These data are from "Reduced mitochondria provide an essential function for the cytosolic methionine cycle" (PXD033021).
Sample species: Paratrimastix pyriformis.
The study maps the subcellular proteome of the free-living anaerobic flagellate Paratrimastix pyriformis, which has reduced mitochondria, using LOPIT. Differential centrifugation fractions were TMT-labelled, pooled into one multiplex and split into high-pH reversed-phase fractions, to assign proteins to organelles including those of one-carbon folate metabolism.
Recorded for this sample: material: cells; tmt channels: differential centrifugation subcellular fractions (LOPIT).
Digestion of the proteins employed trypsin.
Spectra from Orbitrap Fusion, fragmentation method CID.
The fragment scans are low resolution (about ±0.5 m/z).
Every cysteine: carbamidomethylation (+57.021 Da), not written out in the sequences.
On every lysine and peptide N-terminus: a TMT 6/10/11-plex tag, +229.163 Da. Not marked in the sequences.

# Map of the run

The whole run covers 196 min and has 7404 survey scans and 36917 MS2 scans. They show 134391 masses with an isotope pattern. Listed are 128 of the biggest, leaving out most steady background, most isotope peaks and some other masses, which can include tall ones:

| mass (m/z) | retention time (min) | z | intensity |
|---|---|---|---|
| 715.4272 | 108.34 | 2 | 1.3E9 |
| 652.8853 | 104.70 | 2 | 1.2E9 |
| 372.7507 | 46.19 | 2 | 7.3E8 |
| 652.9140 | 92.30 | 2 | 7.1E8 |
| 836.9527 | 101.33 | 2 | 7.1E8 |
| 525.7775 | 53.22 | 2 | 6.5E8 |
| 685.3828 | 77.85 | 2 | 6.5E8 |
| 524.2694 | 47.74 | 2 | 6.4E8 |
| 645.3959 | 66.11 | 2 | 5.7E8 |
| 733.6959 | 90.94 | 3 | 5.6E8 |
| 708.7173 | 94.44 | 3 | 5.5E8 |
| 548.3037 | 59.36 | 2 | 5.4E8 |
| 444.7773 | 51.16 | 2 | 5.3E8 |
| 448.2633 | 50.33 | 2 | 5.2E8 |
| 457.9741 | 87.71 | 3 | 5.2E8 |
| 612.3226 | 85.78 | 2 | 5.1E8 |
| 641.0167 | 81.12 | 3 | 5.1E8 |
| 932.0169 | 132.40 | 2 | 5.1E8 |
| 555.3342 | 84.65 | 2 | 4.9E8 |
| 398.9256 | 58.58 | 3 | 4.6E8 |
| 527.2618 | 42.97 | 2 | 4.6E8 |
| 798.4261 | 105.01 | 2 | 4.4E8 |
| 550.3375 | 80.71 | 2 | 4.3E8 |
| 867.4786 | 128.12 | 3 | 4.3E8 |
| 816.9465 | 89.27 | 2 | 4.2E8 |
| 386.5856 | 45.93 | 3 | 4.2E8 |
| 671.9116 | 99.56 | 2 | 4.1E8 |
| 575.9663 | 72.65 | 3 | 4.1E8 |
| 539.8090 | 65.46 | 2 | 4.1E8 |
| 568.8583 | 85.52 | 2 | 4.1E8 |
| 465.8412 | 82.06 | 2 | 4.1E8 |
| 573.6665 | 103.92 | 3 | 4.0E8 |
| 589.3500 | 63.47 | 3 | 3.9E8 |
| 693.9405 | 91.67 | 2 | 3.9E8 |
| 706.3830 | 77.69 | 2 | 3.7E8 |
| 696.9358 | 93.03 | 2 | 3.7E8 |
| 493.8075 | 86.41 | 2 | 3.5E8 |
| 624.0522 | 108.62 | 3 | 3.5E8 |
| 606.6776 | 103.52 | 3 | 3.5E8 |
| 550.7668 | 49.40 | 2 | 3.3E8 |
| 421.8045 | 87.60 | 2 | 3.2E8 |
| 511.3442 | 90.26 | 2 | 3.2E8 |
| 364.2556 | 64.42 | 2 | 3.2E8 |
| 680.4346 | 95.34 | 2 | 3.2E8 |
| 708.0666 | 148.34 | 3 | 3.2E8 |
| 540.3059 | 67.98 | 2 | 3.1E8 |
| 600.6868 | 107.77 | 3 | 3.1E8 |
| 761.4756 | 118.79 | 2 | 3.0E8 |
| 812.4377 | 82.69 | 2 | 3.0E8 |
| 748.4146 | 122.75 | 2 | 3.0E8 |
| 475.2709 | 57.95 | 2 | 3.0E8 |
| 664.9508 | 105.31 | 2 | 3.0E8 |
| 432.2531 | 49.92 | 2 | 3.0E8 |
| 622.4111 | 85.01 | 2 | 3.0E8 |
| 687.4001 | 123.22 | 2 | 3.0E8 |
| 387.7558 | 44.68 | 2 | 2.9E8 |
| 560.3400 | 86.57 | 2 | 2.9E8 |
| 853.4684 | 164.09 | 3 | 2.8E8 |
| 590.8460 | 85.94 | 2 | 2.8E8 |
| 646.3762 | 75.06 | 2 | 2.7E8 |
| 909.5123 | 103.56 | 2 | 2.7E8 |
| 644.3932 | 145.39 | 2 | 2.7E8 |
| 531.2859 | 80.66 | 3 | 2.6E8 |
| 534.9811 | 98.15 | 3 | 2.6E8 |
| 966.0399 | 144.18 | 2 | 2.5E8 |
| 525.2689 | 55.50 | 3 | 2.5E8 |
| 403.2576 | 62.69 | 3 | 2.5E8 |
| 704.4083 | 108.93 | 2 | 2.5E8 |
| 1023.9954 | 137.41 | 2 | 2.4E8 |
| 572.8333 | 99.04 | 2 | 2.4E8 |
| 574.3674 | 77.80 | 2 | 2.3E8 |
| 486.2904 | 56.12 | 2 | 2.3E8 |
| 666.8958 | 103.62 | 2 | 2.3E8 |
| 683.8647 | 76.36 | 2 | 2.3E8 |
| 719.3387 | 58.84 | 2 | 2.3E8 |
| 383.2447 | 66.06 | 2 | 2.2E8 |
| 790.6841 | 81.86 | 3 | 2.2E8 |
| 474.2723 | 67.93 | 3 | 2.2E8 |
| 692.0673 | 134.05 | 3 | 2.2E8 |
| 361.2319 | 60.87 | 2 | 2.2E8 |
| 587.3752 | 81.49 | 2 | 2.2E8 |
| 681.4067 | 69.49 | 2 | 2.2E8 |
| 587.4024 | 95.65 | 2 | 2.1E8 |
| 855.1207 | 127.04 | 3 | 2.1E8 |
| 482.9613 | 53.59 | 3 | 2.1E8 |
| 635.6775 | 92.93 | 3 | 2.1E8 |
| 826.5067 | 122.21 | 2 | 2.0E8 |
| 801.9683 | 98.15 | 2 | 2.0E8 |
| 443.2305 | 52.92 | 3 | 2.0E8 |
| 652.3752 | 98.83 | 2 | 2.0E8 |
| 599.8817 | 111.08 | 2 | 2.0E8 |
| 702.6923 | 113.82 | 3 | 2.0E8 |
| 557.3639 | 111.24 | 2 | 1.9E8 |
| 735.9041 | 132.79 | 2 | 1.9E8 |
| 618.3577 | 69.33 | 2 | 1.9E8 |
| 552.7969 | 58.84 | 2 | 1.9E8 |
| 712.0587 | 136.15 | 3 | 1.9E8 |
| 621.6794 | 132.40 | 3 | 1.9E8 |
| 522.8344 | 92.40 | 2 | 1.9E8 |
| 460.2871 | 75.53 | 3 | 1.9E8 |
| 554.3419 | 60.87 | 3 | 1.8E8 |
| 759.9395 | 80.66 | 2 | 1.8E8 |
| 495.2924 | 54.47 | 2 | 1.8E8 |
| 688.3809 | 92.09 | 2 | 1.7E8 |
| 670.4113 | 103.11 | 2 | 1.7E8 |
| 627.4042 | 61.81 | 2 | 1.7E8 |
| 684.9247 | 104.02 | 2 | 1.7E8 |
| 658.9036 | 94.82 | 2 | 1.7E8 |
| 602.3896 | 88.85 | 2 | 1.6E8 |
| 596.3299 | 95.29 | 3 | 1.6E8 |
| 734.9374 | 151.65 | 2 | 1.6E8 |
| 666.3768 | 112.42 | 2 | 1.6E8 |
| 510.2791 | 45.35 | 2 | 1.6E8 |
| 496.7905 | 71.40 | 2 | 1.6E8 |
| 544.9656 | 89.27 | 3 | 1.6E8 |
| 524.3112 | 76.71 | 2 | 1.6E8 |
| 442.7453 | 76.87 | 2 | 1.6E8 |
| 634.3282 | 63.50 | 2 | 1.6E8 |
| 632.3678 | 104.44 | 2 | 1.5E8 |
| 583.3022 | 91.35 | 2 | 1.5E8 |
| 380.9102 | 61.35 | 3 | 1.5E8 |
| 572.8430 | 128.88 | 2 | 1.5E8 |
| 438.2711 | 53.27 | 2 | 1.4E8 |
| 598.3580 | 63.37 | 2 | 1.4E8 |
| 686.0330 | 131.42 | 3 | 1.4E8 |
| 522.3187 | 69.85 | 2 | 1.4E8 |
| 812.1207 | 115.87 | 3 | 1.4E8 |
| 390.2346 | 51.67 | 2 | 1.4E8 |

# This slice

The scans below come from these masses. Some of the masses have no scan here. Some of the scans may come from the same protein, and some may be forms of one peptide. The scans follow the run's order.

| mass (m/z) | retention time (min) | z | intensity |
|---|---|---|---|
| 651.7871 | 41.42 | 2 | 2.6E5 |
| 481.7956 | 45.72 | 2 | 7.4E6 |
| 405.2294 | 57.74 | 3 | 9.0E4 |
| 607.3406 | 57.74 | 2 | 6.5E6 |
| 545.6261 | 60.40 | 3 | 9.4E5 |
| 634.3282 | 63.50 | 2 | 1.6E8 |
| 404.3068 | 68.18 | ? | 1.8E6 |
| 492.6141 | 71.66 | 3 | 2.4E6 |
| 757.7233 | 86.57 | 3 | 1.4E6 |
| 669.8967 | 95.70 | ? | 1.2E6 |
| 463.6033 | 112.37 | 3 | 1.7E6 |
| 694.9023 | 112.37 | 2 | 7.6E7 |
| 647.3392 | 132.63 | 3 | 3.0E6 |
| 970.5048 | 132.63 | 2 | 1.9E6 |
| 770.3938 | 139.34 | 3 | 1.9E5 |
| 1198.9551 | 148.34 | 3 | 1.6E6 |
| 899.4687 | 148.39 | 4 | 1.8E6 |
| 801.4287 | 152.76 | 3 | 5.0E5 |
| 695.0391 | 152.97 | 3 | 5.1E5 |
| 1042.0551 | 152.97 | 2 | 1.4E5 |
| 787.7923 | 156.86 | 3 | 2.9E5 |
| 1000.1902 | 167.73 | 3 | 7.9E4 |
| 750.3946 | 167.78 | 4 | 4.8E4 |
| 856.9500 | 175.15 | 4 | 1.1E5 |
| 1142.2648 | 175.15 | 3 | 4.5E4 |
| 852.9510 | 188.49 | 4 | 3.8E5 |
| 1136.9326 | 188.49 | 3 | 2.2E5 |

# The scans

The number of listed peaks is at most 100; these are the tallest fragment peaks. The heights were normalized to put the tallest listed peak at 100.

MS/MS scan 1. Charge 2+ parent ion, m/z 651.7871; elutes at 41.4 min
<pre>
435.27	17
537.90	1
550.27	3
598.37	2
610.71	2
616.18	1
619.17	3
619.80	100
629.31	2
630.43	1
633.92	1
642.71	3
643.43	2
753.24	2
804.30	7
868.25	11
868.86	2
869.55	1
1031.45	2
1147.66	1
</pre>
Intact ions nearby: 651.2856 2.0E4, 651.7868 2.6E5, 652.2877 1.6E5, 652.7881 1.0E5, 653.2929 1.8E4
Top candidate: SM[+15.9949]CEDYPR
Assignment confidence: 0.90
Source protein: Citrate lyase alpha chain (PAPYR_9652, A0ABQ8U7X2)
Peaks accounted for: 435.27 (y3); 550.27 (y4); 642.71 (prec-H2O^2); 868.25 (b5); 1031.45 (b6)

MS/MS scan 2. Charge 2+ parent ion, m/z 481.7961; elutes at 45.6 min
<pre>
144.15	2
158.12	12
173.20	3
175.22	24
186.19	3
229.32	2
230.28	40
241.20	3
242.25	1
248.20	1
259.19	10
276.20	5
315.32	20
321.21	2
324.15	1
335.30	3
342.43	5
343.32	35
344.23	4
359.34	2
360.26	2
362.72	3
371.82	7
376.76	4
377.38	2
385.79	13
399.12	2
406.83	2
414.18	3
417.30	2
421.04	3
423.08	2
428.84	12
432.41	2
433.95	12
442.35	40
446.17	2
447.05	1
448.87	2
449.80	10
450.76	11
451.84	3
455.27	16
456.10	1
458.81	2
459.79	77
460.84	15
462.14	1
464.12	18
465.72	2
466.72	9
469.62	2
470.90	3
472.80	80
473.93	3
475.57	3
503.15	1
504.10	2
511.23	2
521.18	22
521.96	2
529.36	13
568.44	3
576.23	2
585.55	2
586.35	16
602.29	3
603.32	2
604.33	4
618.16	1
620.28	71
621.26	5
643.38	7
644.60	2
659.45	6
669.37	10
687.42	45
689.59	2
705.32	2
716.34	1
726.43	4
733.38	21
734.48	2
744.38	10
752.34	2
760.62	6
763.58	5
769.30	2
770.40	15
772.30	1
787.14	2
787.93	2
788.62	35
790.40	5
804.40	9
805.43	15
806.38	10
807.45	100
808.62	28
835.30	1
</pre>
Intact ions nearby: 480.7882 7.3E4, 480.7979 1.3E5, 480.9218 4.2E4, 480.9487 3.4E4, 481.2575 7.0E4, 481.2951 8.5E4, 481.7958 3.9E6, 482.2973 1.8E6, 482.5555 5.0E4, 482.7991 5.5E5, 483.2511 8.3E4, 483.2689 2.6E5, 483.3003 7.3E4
Top candidate: IVSGTTR
Assignment confidence: 0.99
Source protein: Citrate lyase alpha chain (PAPYR_9652, A0ABQ8U7X2)
Peaks accounted for: 158.12 (y1-NH3); 175.22 (y1); 259.19 (y2-NH3); 276.20 (y2); 315.32 (a1); 343.32 (b1); 414.18 (a2); 417.30 (y4-NH3); 442.35 (b2); 472.80 (prec-H2O^2); 521.18 (y5); 529.36 (b3); 568.44 (b4-H2O); 586.35 (b4); 602.29 (y6-H2O); 620.28 (y6); 621.26 (y6+i); 659.45 (a5); 669.37 (b5-H2O); 687.42 (b5); 770.40 (b6-H2O); 788.62 (b6)

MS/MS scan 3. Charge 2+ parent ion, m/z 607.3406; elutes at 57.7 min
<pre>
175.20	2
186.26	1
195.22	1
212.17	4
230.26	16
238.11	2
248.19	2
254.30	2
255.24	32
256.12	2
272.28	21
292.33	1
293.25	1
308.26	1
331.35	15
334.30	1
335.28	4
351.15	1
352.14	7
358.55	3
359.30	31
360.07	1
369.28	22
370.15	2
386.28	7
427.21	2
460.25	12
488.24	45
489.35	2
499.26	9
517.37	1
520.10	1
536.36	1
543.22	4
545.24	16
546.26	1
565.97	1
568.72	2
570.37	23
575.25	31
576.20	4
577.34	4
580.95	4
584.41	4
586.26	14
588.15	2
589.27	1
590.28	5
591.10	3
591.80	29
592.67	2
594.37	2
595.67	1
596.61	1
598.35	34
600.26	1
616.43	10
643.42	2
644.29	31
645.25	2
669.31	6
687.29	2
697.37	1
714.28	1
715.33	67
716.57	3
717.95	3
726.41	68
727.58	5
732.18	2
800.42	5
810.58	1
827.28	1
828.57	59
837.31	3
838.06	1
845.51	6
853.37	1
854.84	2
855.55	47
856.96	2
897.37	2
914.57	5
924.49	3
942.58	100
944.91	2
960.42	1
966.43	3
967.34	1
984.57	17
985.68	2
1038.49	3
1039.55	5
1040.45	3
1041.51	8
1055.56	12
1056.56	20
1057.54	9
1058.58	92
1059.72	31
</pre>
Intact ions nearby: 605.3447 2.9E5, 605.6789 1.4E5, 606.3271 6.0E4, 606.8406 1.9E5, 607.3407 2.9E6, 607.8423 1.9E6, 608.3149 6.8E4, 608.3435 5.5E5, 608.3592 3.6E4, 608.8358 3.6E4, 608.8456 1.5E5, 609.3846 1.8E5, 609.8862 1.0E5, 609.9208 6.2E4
Top candidate: EEGVAINPR
Assignment confidence: 0.99
Source protein: Citrate lyase alpha chain (PAPYR_9652, A0ABQ8U7X2)
Peaks accounted for: 175.20 (y1); 272.28 (y2); 331.35 (a1); 335.28 (y6^2); 359.30 (b1); 369.28 (y3-NH3); 370.15 (y3-NH3+i); 386.28 (y3); 460.25 (a2); 488.24 (b2); 489.35 (b2+i); 499.26 (y4); 545.24 (b3); 546.26 (b3+i); 570.37 (y5); 598.35 (prec-H2O^2); 616.43 (a4); 644.29 (b4); 645.25 (b4+i); 669.31 (y6); 715.33 (b5); 726.41 (y7); 727.58 (y7+i); 828.57 (b6); 855.55 (y8); 914.57 (a7); 924.49 (b7-H2O); 942.58 (b7); 1039.55 (b8); 1040.45 (b8+i)

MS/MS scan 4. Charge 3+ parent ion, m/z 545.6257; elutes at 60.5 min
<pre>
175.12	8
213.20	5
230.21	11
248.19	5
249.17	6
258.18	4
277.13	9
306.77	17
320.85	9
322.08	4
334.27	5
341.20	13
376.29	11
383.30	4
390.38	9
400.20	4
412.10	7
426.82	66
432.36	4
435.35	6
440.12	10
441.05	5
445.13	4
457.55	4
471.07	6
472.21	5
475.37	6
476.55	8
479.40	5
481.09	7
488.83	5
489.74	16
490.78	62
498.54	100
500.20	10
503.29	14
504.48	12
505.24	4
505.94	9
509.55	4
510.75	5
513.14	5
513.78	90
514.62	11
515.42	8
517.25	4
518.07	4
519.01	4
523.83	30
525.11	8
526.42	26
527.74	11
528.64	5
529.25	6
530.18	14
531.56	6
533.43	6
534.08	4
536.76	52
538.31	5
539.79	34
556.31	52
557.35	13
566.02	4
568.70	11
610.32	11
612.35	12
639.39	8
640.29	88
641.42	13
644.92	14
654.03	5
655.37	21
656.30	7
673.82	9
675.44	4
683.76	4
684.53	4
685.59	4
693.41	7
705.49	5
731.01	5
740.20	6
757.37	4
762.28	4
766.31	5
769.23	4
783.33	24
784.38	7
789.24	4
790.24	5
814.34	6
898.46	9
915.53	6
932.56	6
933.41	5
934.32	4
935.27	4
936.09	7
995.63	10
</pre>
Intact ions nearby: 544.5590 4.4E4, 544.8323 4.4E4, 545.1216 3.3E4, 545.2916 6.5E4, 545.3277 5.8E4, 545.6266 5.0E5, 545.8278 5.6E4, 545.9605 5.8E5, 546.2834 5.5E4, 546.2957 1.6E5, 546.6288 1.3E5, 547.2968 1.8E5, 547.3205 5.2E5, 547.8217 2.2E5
Top candidate: CIHPN[+0.9840]QVGPINR
Assignment confidence: 0.95
Source protein: Citrate lyase alpha chain (PAPYR_9652, A0ABQ8U7X2)
Peaks accounted for: 175.12 (y1); 320.85 (b3^2); 426.82 (b5^2); 490.78 (b6^2); 498.54 (y9^2); 503.29 (b2); 538.31 (y5-H2O); 539.79 (prec-H2O^3); 556.31 (y5); 557.35 (y5+i); 568.70 (b8^2); 612.35 (a3); 640.29 (b3); 641.42 (b3+i); 655.37 (y6); 656.30 (y6+i); 673.82 (b10^2); 783.33 (y7); 784.38 (y7+i); 898.46 (y8); 995.63 (y9)

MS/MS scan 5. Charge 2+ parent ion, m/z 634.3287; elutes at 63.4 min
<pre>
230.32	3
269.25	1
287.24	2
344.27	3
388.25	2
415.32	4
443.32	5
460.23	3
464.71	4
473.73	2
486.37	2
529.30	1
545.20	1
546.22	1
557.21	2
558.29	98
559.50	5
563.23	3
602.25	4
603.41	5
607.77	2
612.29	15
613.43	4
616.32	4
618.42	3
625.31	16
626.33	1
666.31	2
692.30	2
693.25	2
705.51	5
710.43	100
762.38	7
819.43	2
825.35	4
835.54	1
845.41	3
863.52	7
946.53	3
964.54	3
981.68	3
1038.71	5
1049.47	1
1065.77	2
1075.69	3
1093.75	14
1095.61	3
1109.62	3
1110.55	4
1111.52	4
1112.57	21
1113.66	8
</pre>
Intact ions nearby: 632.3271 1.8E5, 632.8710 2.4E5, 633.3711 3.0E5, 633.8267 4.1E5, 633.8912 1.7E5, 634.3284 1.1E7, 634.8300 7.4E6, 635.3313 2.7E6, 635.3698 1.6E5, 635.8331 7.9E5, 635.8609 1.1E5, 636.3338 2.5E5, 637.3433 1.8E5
Top candidate: GGVDFGTTER
Assignment confidence: 0.99
Source protein: Citrate lyase alpha chain (PAPYR_9652, A0ABQ8U7X2)
Peaks accounted for: 344.27 (b2); 415.32 (a3); 443.32 (b3); 558.29 (b4); 563.23 (y5); 625.31 (prec-H2O^2); 692.30 (y6-H2O); 705.51 (b5); 710.43 (y6); 762.38 (b6); 825.35 (y7); 845.41 (b7-H2O); 863.52 (b7); 946.53 (b8-H2O); 981.68 (y9); 1075.69 (b9-H2O); 1093.75 (b9)

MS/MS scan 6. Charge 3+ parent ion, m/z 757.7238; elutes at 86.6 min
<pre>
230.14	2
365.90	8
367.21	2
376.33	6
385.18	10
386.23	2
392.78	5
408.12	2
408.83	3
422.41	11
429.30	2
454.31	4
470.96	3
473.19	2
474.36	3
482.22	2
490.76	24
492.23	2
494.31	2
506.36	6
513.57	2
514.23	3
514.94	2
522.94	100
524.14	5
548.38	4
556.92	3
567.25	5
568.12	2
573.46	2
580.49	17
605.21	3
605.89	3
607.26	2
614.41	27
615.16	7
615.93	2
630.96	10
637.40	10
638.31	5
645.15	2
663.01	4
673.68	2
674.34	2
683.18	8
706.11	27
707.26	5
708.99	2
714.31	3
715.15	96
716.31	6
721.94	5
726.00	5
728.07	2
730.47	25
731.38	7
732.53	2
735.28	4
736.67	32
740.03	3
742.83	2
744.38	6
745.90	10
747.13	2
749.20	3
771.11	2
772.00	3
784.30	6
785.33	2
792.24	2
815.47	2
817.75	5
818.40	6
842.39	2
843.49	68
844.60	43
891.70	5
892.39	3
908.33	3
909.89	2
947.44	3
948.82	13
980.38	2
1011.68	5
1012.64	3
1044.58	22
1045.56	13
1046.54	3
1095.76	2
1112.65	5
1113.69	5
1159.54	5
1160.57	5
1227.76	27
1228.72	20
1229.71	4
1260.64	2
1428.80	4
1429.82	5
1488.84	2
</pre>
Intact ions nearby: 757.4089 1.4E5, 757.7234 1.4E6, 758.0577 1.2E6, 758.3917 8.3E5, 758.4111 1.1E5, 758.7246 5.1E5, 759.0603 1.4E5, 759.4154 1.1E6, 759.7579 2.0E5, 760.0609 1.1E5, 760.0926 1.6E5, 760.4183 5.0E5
Top candidate: SHLYIPATDPYM[+15.9949]M[+15.9949]NK
Assignment confidence: 0.99
Source protein: Citrate lyase alpha chain (PAPYR_9652, A0ABQ8U7X2)
Peaks accounted for: 365.90 (b4^2); 376.33 (y1); 392.78 (y4^2); 422.41 (b5^2); 454.31 (b2); 470.96 (b6^2); 474.36 (y5^2); 506.36 (b7^2); 522.94 (y6^2); 556.92 (b8^2); 580.49 (y7^2); 614.41 (b9^2); 630.96 (y8^2); 637.40 (y3); 638.31 (y3+i); 663.01 (b10^2); 706.11 (y10-H2O^2); 715.15 (y10^2); 730.47 (b4); 731.38 (b4+i); 744.38 (b11^2); 843.49 (b5); 844.60 (b5+i); 891.70 (b13^2); 947.44 (y5); 948.82 (b14^2); 1011.68 (b7); 1012.64 (b7+i); 1044.58 (y6); 1045.56 (y6+i); 1112.65 (b8); 1159.54 (y7); 1227.76 (b9); 1228.72 (b9+i); 1260.64 (y8); 1428.80 (y10); 1429.82 (y10+i)

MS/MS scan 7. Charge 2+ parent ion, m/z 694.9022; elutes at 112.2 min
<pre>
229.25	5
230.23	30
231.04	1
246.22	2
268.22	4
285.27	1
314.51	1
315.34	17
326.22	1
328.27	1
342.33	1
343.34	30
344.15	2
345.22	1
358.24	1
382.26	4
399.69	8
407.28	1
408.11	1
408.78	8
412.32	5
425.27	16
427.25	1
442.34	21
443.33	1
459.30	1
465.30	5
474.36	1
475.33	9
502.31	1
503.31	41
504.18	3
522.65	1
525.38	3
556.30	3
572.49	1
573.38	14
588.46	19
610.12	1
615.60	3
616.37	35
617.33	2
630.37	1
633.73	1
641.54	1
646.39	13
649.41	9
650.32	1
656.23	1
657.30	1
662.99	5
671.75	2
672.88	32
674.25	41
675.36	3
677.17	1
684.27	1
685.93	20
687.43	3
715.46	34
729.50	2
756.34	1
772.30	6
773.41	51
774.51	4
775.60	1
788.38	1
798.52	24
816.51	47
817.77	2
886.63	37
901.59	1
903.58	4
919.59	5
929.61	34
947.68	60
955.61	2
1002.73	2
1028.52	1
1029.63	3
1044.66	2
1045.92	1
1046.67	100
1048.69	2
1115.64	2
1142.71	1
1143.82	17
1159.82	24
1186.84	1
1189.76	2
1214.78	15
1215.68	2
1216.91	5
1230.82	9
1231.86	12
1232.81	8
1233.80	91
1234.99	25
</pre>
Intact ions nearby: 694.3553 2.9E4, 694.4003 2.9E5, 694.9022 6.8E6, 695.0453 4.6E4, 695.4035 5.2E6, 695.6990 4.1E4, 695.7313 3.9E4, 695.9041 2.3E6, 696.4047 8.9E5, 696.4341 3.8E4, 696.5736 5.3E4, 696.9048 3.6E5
Top candidate: LCIVTMPVAR
Assignment confidence: 0.99
Source protein: Citrate lyase alpha chain (PAPYR_9652, A0ABQ8U7X2)
Peaks accounted for: 229.25 (y2-NH3); 246.22 (y2); 315.34 (a1); 343.34 (b1); 425.27 (y4-NH3); 442.34 (y4); 443.33 (y4+i); 475.33 (a2); 503.31 (b2); 504.18 (b2+i); 556.30 (y5-NH3); 573.38 (y5); 588.46 (a3); 616.37 (b3); 617.33 (b3+i); 674.25 (y6); 675.36 (y6+i); 685.93 (prec-H2O^2); 687.43 (a4); 715.46 (b4); 773.41 (y7); 774.51 (y7+i); 798.52 (b5-H2O); 816.51 (b5); 886.63 (y8); 919.59 (a6); 929.61 (b6-H2O); 947.68 (b6); 1029.63 (y9-NH3); 1046.67 (y9); 1143.82 (b8); 1214.78 (b9); 1215.68 (b9+i)

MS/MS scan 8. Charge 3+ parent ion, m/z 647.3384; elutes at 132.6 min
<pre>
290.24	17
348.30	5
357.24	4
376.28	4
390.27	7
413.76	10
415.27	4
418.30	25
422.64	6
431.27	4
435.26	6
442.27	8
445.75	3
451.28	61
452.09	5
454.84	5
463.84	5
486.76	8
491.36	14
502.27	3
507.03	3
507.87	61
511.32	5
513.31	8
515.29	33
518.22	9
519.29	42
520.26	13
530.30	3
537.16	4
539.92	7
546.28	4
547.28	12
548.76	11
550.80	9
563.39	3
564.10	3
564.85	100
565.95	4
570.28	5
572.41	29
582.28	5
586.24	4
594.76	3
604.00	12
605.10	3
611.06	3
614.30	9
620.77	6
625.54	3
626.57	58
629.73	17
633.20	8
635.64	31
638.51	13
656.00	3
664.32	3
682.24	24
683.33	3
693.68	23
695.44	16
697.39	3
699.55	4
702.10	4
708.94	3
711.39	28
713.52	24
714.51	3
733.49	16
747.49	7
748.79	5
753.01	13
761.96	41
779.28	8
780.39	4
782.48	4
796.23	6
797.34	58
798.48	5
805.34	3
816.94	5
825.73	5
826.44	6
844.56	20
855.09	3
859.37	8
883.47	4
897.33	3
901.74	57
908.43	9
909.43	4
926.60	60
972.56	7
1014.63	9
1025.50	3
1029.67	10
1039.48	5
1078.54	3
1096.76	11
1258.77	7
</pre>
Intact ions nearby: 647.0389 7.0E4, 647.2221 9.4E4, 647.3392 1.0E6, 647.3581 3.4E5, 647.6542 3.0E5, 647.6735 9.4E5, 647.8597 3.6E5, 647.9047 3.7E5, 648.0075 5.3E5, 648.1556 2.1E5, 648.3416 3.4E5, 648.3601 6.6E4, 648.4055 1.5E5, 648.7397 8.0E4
Top candidate: IVAISMGLEDYTQDR
Assignment confidence: 0.99
Source protein: Citrate lyase alpha chain (PAPYR_9652, A0ABQ8U7X2)
Peaks accounted for: 290.24 (y2); 418.30 (y3); 451.28 (b7^2); 463.84 (y7^2); 502.27 (y4-NH3); 507.87 (b8^2); 513.31 (b3); 519.29 (y4); 548.76 (y9^2); 572.41 (b9^2); 614.30 (y10^2); 626.57 (b4); 629.73 (b10^2); 664.32 (y5-H2O); 682.24 (y5); 683.33 (y5+i); 695.44 (b5-H2O); 711.39 (b11^2); 713.52 (b5); 753.01 (b12-H2O^2); 761.96 (b12^2); 797.34 (y6); 798.48 (y6+i); 844.56 (b6); 901.74 (b7); 908.43 (y7-H2O); 926.60 (y7); 1014.63 (b8); 1039.48 (y8); 1258.77 (b10)

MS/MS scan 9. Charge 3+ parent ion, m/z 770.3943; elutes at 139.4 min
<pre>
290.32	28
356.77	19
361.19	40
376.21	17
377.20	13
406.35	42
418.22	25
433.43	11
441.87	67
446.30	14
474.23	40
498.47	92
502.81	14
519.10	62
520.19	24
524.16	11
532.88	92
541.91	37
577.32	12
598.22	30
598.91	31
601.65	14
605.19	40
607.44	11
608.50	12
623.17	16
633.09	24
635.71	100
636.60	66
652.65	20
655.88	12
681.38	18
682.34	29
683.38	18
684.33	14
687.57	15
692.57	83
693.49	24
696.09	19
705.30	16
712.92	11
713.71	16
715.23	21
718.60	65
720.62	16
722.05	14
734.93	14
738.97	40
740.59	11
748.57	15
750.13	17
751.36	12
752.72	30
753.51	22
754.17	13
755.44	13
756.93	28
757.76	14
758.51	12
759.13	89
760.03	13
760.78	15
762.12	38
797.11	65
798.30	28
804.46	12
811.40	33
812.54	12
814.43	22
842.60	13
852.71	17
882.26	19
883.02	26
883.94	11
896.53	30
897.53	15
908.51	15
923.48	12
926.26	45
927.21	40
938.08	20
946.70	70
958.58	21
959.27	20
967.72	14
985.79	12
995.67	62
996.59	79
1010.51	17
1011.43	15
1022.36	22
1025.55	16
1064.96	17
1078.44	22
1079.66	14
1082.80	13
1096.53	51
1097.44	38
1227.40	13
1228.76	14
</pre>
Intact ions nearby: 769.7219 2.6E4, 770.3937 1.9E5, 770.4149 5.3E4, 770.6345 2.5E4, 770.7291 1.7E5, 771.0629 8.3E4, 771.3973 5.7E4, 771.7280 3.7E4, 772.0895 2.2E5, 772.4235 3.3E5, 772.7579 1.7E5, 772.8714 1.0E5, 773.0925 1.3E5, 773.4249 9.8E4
Relative to scan 8, the neutral mass is about 369.17 Da heavier. Recurring here: that scan's y3, y4, y5, y6 and y7. Shifted by that mass, divided by the ion's charge: scan 8's b4 to 995.67 (b8 here), b7^2 to 635.71 (b11^2 here), b8^2 to 692.57 (b12^2 here), b9^2 to 756.93 (b13^2 here), b10^2 to 814.43 (b14^2 here).
Top candidate: ASPNIVAISMGLEDYTQDR
Assignment confidence: 0.99
Source protein: Citrate lyase alpha chain (PAPYR_9652, A0ABQ8U7X2)
Peaks accounted for: 418.22 (y3); 519.10 (y4); 520.19 (y4+i); 532.88 (b9-H2O^2); 541.91 (b9^2); 598.22 (b10-H2O^2); 607.44 (b10^2); 635.71 (b11^2); 682.34 (y5); 692.57 (b12^2); 756.93 (b13^2); 797.11 (y6); 798.30 (y6+i); 811.40 (b6); 812.54 (b6+i); 814.43 (b14^2); 926.26 (y7); 946.70 (b16^2); 995.67 (b8); 1010.51 (b17^2); 1022.36 (y8-NH3); 1096.53 (y9); 1097.44 (y9+i); 1227.40 (y10)

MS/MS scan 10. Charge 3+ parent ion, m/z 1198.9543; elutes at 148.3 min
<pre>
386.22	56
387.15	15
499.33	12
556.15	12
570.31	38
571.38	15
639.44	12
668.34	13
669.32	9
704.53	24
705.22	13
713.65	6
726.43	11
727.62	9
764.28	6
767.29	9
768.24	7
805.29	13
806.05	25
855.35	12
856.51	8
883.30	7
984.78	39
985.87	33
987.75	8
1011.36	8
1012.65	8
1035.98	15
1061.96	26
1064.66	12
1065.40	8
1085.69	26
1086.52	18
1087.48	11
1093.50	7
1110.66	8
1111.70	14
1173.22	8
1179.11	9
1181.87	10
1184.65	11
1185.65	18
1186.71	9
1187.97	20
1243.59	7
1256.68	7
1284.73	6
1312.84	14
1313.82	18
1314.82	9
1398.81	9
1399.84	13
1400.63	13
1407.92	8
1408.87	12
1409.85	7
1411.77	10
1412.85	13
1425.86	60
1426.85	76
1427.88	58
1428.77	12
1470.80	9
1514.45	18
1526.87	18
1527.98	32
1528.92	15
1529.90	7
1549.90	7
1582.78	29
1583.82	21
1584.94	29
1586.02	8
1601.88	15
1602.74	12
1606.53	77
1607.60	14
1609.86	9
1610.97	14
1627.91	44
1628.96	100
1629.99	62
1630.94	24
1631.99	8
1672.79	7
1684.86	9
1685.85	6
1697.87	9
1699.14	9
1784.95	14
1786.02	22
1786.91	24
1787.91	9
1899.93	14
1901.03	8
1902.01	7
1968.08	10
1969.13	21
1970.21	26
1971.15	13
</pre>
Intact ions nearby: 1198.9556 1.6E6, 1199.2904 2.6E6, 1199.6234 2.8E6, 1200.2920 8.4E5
Relative to scan 3, the neutral mass is about 2381.17 Da heavier. The peaks in common include that scan's y3, y4, y5, y7 and y8.
Top candidate: ANPGVVDEVTTITTPGECIGAVVTEEGVAINPR
Assignment confidence: 0.99
Source protein: Citrate lyase alpha chain (PAPYR_9652, A0ABQ8U7X2)
Peaks accounted for: 386.22 (y3); 387.15 (y3+i); 499.33 (y4); 570.31 (y5); 571.38 (y5+i); 668.34 (b5); 713.65 (b12^2); 726.43 (y7); 855.35 (y8); 856.51 (y8+i); 984.78 (y19^2 or y9); 1035.98 (b18^2); 1085.69 (y10 or y21^2); 1093.50 (b9-NH3); 1110.66 (b9); 1184.65 (y11); 1243.59 (y24^2); 1312.84 (b11); 1407.92 (b12-H2O); 1408.87 (b12-NH3); 1409.85 (b12-NH3+i); 1411.77 (y14); 1425.86 (b12); 1526.87 (b13); 1609.86 (b14-H2O); 1610.97 (b14-NH3); 1627.91 (b14); 1684.86 (y16); 1685.85 (y16+i); 1968.08 (y19)

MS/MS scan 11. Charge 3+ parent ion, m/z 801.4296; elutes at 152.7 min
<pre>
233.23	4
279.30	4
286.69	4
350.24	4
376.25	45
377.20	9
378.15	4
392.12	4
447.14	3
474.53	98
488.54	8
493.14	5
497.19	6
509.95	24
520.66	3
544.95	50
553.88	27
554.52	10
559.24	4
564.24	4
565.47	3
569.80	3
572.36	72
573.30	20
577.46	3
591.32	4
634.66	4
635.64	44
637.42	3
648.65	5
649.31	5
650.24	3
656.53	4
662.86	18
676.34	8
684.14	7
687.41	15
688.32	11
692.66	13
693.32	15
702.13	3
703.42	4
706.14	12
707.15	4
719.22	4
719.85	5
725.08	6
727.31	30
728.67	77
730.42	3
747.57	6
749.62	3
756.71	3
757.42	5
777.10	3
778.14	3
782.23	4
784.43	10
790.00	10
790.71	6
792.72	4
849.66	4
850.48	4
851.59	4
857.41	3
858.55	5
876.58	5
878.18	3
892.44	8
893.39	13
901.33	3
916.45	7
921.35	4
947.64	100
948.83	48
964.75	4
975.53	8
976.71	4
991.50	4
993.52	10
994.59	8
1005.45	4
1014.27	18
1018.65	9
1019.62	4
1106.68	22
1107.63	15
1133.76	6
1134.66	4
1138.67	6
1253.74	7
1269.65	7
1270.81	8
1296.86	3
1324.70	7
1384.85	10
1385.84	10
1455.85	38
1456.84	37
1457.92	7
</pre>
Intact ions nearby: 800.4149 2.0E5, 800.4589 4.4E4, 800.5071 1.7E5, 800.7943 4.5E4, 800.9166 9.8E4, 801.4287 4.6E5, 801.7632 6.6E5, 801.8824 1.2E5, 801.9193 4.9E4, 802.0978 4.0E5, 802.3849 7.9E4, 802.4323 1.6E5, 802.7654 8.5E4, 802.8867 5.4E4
Top candidate: VTEFWTLYDAPYDPVK
Assignment confidence: 0.99
Source protein: Uncharacterized protein (PAPYR_91, A0ABQ8UUU1)
Peaks accounted for: 376.25 (y1); 377.20 (y1+i); 474.53 (y6^2); 509.95 (y7^2); 553.88 (b7^2); 559.24 (b3); 572.36 (y3); 573.30 (y3+i); 635.64 (b8^2); 687.41 (y4); 693.32 (b9^2); 728.67 (b10^2); 850.48 (y5); 858.55 (b12^2); 892.44 (b5); 947.64 (y6); 948.83 (y6+i); 975.53 (b6-H2O); 976.71 (b6-H2O+i); 993.52 (b6); 1014.27 (b15^2); 1018.65 (y7); 1019.62 (y7+i); 1106.68 (b7); 1107.63 (b7+i); 1269.65 (b8); 1384.85 (b9); 1385.84 (b9+i); 1455.85 (b10); 1456.84 (b10+i)

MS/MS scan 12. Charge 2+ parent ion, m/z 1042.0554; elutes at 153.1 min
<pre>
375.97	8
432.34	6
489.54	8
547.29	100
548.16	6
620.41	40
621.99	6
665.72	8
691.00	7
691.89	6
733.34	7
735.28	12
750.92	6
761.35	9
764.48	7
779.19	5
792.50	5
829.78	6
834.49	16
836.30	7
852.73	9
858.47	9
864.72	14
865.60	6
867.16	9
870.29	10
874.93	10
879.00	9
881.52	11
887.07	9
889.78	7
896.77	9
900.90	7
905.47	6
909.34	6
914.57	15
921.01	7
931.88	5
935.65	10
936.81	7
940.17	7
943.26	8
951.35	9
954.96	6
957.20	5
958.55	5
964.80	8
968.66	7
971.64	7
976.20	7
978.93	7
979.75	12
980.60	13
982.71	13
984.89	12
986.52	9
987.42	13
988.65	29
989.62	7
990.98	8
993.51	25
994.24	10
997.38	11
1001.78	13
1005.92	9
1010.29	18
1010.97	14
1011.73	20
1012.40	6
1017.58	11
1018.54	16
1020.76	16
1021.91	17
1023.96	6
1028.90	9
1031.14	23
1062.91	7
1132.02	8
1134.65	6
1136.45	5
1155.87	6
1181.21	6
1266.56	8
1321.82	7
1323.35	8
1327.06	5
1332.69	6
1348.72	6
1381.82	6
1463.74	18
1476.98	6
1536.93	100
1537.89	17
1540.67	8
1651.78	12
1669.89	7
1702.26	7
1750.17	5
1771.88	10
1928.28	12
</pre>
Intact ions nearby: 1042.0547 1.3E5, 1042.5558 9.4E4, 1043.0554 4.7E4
Top candidate: MAN[+0.9840]GGTTCILVDMLK
Assignment confidence: 0.95
Source protein: Citrate lyase alpha chain (PAPYR_9652, A0ABQ8U7X2)
Peaks accounted for: 432.34 (b2); 489.54 (y2); 547.29 (b3); 548.16 (b3+i); 620.41 (y3); 834.49 (y5); 1136.45 (b9); 1321.82 (y9); 1348.72 (b11); 1463.74 (b12); 1536.93 (y12); 1537.89 (y12+i); 1651.78 (y13)

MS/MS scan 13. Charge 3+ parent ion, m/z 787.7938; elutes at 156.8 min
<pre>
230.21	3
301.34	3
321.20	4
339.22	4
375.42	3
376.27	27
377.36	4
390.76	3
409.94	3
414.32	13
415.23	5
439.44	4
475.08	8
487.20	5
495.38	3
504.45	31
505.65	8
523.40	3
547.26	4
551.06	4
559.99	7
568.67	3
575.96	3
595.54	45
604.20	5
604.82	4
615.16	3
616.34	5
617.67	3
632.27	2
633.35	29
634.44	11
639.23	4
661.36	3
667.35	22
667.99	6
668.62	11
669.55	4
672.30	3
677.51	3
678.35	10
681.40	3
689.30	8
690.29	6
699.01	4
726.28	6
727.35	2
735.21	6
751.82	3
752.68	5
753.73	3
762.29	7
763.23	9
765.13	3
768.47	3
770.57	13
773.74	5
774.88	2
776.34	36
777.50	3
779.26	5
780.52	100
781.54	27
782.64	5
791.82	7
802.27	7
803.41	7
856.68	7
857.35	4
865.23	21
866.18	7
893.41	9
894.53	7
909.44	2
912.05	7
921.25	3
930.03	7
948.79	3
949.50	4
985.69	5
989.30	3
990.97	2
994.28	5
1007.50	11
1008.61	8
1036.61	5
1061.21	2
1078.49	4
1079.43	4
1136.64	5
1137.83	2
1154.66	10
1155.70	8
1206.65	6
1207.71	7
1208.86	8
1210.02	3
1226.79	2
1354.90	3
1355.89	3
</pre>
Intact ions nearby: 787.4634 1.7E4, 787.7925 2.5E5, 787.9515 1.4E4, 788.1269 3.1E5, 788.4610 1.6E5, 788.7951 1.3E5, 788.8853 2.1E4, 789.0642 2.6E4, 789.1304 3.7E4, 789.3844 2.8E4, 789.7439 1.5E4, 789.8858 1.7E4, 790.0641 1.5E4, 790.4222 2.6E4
Top candidate: ALPGVIPASTAFNLFEQK
Assignment confidence: 0.99
Source protein: Citrate lyase alpha chain (PAPYR_9652, A0ABQ8U7X2)
Peaks accounted for: 301.34 (b1); 376.27 (y1); 377.36 (y1+i); 414.32 (b2); 504.45 (y2 or y6^2); 595.54 (b11-H2O^2); 616.34 (y3-NH3); 633.35 (y3); 634.44 (y3+i); 667.35 (b5); 678.35 (b12^2); 780.52 (b6 or y4); 865.23 (b15^2); 893.41 (y5); 1007.50 (y6); 1008.61 (y6+i); 1154.66 (y7); 1155.70 (y7+i); 1354.90 (b12); 1355.89 (b12+i)

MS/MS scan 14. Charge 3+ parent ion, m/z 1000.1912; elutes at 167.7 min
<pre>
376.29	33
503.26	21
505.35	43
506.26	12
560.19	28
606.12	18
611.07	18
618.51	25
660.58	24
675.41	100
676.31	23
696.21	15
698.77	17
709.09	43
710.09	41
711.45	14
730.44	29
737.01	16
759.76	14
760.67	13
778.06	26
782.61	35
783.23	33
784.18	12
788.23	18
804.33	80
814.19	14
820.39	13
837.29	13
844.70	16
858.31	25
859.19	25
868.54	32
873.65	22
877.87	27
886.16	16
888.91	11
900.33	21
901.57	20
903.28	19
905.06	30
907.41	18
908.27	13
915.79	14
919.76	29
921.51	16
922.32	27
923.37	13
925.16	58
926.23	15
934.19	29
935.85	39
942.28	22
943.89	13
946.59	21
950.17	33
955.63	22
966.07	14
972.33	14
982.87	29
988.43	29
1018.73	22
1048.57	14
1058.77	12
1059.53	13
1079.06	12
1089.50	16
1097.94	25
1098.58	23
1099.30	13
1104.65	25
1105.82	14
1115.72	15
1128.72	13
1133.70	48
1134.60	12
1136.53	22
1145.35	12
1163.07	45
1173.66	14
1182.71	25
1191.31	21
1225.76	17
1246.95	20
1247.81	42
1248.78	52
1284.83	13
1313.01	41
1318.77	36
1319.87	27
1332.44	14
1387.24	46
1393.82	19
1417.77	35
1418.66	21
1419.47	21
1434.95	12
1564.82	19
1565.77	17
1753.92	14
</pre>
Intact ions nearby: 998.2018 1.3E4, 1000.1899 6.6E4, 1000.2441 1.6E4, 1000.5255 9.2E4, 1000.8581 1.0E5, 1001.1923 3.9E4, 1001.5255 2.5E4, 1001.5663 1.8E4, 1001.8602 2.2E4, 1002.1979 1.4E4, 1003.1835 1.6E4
Top candidate: CVAGIQM[+15.9949]VDVVFSTLDDVEGLEK
Assignment confidence: 0.99
Source protein: Citrate lyase alpha chain (PAPYR_9652, A0ABQ8U7X2)
Peaks accounted for: 376.29 (y1); 505.35 (y2); 506.26 (y2+i); 618.51 (y3); 675.41 (y4); 676.31 (y4+i); 709.09 (y11-H2O^2 or b11^2); 730.44 (b5); 783.23 (b12^2); 804.33 (y5); 1018.73 (y7); 1048.57 (b17^2); 1104.65 (b8); 1105.82 (b8+i); 1133.70 (y8); 1134.60 (y8+i); 1163.07 (b19^2); 1191.31 (b20^2); 1247.81 (b21^2); 1318.77 (b10); 1319.87 (b10+i); 1417.77 (b11); 1418.66 (b11+i); 1564.82 (b12); 1565.77 (b12+i)

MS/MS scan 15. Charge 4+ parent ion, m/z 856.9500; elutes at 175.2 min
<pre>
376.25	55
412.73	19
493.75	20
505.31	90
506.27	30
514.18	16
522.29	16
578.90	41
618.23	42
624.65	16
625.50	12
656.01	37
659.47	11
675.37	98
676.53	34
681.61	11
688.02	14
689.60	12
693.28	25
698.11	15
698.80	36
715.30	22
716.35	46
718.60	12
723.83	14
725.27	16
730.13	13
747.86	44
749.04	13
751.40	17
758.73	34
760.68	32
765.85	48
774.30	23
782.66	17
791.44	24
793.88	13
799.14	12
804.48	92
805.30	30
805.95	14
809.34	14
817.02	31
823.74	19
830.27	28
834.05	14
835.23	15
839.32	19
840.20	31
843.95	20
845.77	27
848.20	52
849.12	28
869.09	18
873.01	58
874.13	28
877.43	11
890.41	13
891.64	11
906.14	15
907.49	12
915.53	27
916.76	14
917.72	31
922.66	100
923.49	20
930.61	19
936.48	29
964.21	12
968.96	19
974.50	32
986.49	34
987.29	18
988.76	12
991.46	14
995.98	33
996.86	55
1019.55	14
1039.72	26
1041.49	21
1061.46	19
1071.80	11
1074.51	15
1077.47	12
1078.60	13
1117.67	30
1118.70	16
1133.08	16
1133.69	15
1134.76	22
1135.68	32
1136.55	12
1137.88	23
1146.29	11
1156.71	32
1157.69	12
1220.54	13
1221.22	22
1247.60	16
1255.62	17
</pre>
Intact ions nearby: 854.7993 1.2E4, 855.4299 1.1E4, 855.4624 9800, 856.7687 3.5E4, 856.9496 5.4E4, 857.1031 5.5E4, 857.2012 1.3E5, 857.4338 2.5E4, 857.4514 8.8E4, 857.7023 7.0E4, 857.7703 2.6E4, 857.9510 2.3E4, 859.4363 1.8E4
Compared with scan 14, this peptide measures about 426.22 Da heavier. Recurring here: scan 14's y1, y2, y3, y4, y5 and y8. Moved by the same mass, divided by the ion's charge: scan 14's b5 to 1156.71 (b10 here), b12^2 to 995.98 (b17^2 here).
Top candidate: VANAACVAGIQM[+15.9949]VDVVFSTLDDVEGLEK
Assignment confidence: 0.90
Source protein: Citrate lyase alpha chain (PAPYR_9652, A0ABQ8U7X2)
Peaks accounted for: 376.25 (y1); 505.31 (y2); 506.27 (y2+i); 618.23 (y3); 675.37 (y4); 676.53 (y4+i); 804.48 (y5); 805.30 (y5+i); 873.01 (b15^2); 890.41 (y14^2); 915.53 (b7); 922.66 (b16^2); 986.49 (b8); 995.98 (b17^2); 1039.72 (b18^2); 1133.69 (y8); 1156.71 (b10); 1157.69 (b10+i); 1255.62 (y21^2)

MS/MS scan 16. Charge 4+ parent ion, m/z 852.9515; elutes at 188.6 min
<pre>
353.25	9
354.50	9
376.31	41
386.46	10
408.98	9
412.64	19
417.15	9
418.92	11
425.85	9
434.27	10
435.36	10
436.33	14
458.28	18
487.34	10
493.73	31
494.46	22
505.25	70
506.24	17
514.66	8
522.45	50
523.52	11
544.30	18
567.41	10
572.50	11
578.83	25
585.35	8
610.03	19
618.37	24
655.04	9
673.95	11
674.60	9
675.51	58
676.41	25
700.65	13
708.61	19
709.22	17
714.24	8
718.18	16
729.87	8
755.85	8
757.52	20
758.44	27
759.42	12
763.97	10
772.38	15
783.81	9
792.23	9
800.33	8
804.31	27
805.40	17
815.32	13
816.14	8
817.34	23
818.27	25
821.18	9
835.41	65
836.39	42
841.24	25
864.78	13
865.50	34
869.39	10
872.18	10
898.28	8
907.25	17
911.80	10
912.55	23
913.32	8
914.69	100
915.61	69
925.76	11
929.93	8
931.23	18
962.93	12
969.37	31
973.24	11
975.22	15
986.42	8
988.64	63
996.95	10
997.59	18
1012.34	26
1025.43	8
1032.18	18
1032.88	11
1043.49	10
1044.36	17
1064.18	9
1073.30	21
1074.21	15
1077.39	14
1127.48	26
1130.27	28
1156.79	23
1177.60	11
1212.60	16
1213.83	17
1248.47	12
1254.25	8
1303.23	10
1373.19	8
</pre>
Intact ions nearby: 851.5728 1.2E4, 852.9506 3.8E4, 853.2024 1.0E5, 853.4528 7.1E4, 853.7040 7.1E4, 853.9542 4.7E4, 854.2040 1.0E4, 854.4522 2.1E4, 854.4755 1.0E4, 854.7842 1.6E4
Relative to scan 15, this peptide measures about 15.99 Da lighter. Recurring here: that scan's b8, b10, y1, y2, y3, y4 and y5. Moved by the same mass, divided by the ion's charge: that scan's b16^2 to 914.69.
Top candidate: VANAACVAGIQMVDVVFSTLDDVEGLEK
Assignment confidence: 0.99
Source protein: Citrate lyase alpha chain (PAPYR_9652, A0ABQ8U7X2)
Peaks accounted for: 376.31 (y1); 487.34 (y2-H2O); 505.25 (y2); 506.24 (y2+i); 567.41 (b4-H2O or y8^2); 585.35 (b4); 618.37 (y3); 675.51 (y4); 676.41 (y4+i); 804.31 (y5); 805.40 (y5+i); 914.69 (b16^2); 986.42 (b8); 997.59 (y16^2); 1025.43 (b9-H2O); 1043.49 (b9); 1156.79 (b10); 1303.23 (b23^2)

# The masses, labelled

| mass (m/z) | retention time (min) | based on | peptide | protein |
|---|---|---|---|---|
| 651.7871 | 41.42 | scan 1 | SM[+15.9949]CEDYPR | Citrate lyase alpha chain (A0ABQ8U7X2) |
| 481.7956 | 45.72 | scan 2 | IVSGTTR | Citrate lyase alpha chain (A0ABQ8U7X2) |
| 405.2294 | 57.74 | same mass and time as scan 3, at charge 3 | EEGVAINPR | Citrate lyase alpha chain (A0ABQ8U7X2) |
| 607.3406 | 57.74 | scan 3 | EEGVAINPR | Citrate lyase alpha chain (A0ABQ8U7X2) |
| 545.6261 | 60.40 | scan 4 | CIHPN[+0.9840]QVGPINR | Citrate lyase alpha chain (A0ABQ8U7X2) |
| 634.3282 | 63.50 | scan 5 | GGVDFGTTER | Citrate lyase alpha chain (A0ABQ8U7X2) |
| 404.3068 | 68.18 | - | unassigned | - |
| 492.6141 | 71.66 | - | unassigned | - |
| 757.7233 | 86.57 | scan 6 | SHLYIPATDPYM[+15.9949]M[+15.9949]NK | Citrate lyase alpha chain (A0ABQ8U7X2) |
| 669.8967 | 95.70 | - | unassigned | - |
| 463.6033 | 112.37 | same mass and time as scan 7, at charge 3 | LCIVTMPVAR | Citrate lyase alpha chain (A0ABQ8U7X2) |
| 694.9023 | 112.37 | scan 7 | LCIVTMPVAR | Citrate lyase alpha chain (A0ABQ8U7X2) |
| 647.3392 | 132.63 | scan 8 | IVAISMGLEDYTQDR | Citrate lyase alpha chain (A0ABQ8U7X2) |
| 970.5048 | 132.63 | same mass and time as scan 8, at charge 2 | IVAISMGLEDYTQDR | Citrate lyase alpha chain (A0ABQ8U7X2) |
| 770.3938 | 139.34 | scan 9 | ASPNIVAISMGLEDYTQDR | Citrate lyase alpha chain (A0ABQ8U7X2) |
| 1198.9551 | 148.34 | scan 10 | ANPGVVDEVTTITTPGECIGAVVTEEGVAINPR | Citrate lyase alpha chain (A0ABQ8U7X2) |
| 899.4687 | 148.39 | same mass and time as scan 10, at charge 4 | ANPGVVDEVTTITTPGECIGAVVTEEGVAINPR | Citrate lyase alpha chain (A0ABQ8U7X2) |
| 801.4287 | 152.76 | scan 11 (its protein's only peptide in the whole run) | VTEFWTLYDAPYDPVK | Uncharacterized protein (A0ABQ8UUU1) (rests on one peptide) |
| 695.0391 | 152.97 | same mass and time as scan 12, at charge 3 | MAN[+0.9840]GGTTCILVDMLK | Citrate lyase alpha chain (A0ABQ8U7X2) |
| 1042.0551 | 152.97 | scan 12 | MAN[+0.9840]GGTTCILVDMLK | Citrate lyase alpha chain (A0ABQ8U7X2) |
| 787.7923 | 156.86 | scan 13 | ALPGVIPASTAFNLFEQK | Citrate lyase alpha chain (A0ABQ8U7X2) |
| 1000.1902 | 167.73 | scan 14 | CVAGIQM[+15.9949]VDVVFSTLDDVEGLEK | Citrate lyase alpha chain (A0ABQ8U7X2) |
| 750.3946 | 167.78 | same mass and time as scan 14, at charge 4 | CVAGIQM[+15.9949]VDVVFSTLDDVEGLEK | Citrate lyase alpha chain (A0ABQ8U7X2) |
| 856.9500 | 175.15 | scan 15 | VANAACVAGIQM[+15.9949]VDVVFSTLDDVEGLEK | Citrate lyase alpha chain (A0ABQ8U7X2) |
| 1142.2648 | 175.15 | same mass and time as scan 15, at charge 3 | VANAACVAGIQM[+15.9949]VDVVFSTLDDVEGLEK | Citrate lyase alpha chain (A0ABQ8U7X2) |
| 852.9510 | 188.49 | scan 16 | VANAACVAGIQMVDVVFSTLDDVEGLEK | Citrate lyase alpha chain (A0ABQ8U7X2) |
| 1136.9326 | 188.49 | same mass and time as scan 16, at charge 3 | VANAACVAGIQMVDVVFSTLDDVEGLEK | Citrate lyase alpha chain (A0ABQ8U7X2) |

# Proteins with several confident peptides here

- Scans 1, 2, 3, 4, 5, 6, 7, 8, 9, 10, 12, 13, 14, 15 and 16: 14 peptides of Citrate lyase alpha chain (PAPYR_9652, A0ABQ8U7X2). These scans cover residues 259-265, 323-337, 357-364, 428-437, 439-471, 672-689, 703-717, 752-761, 838-856, 874-901 and 916-927 of its 1005 residues.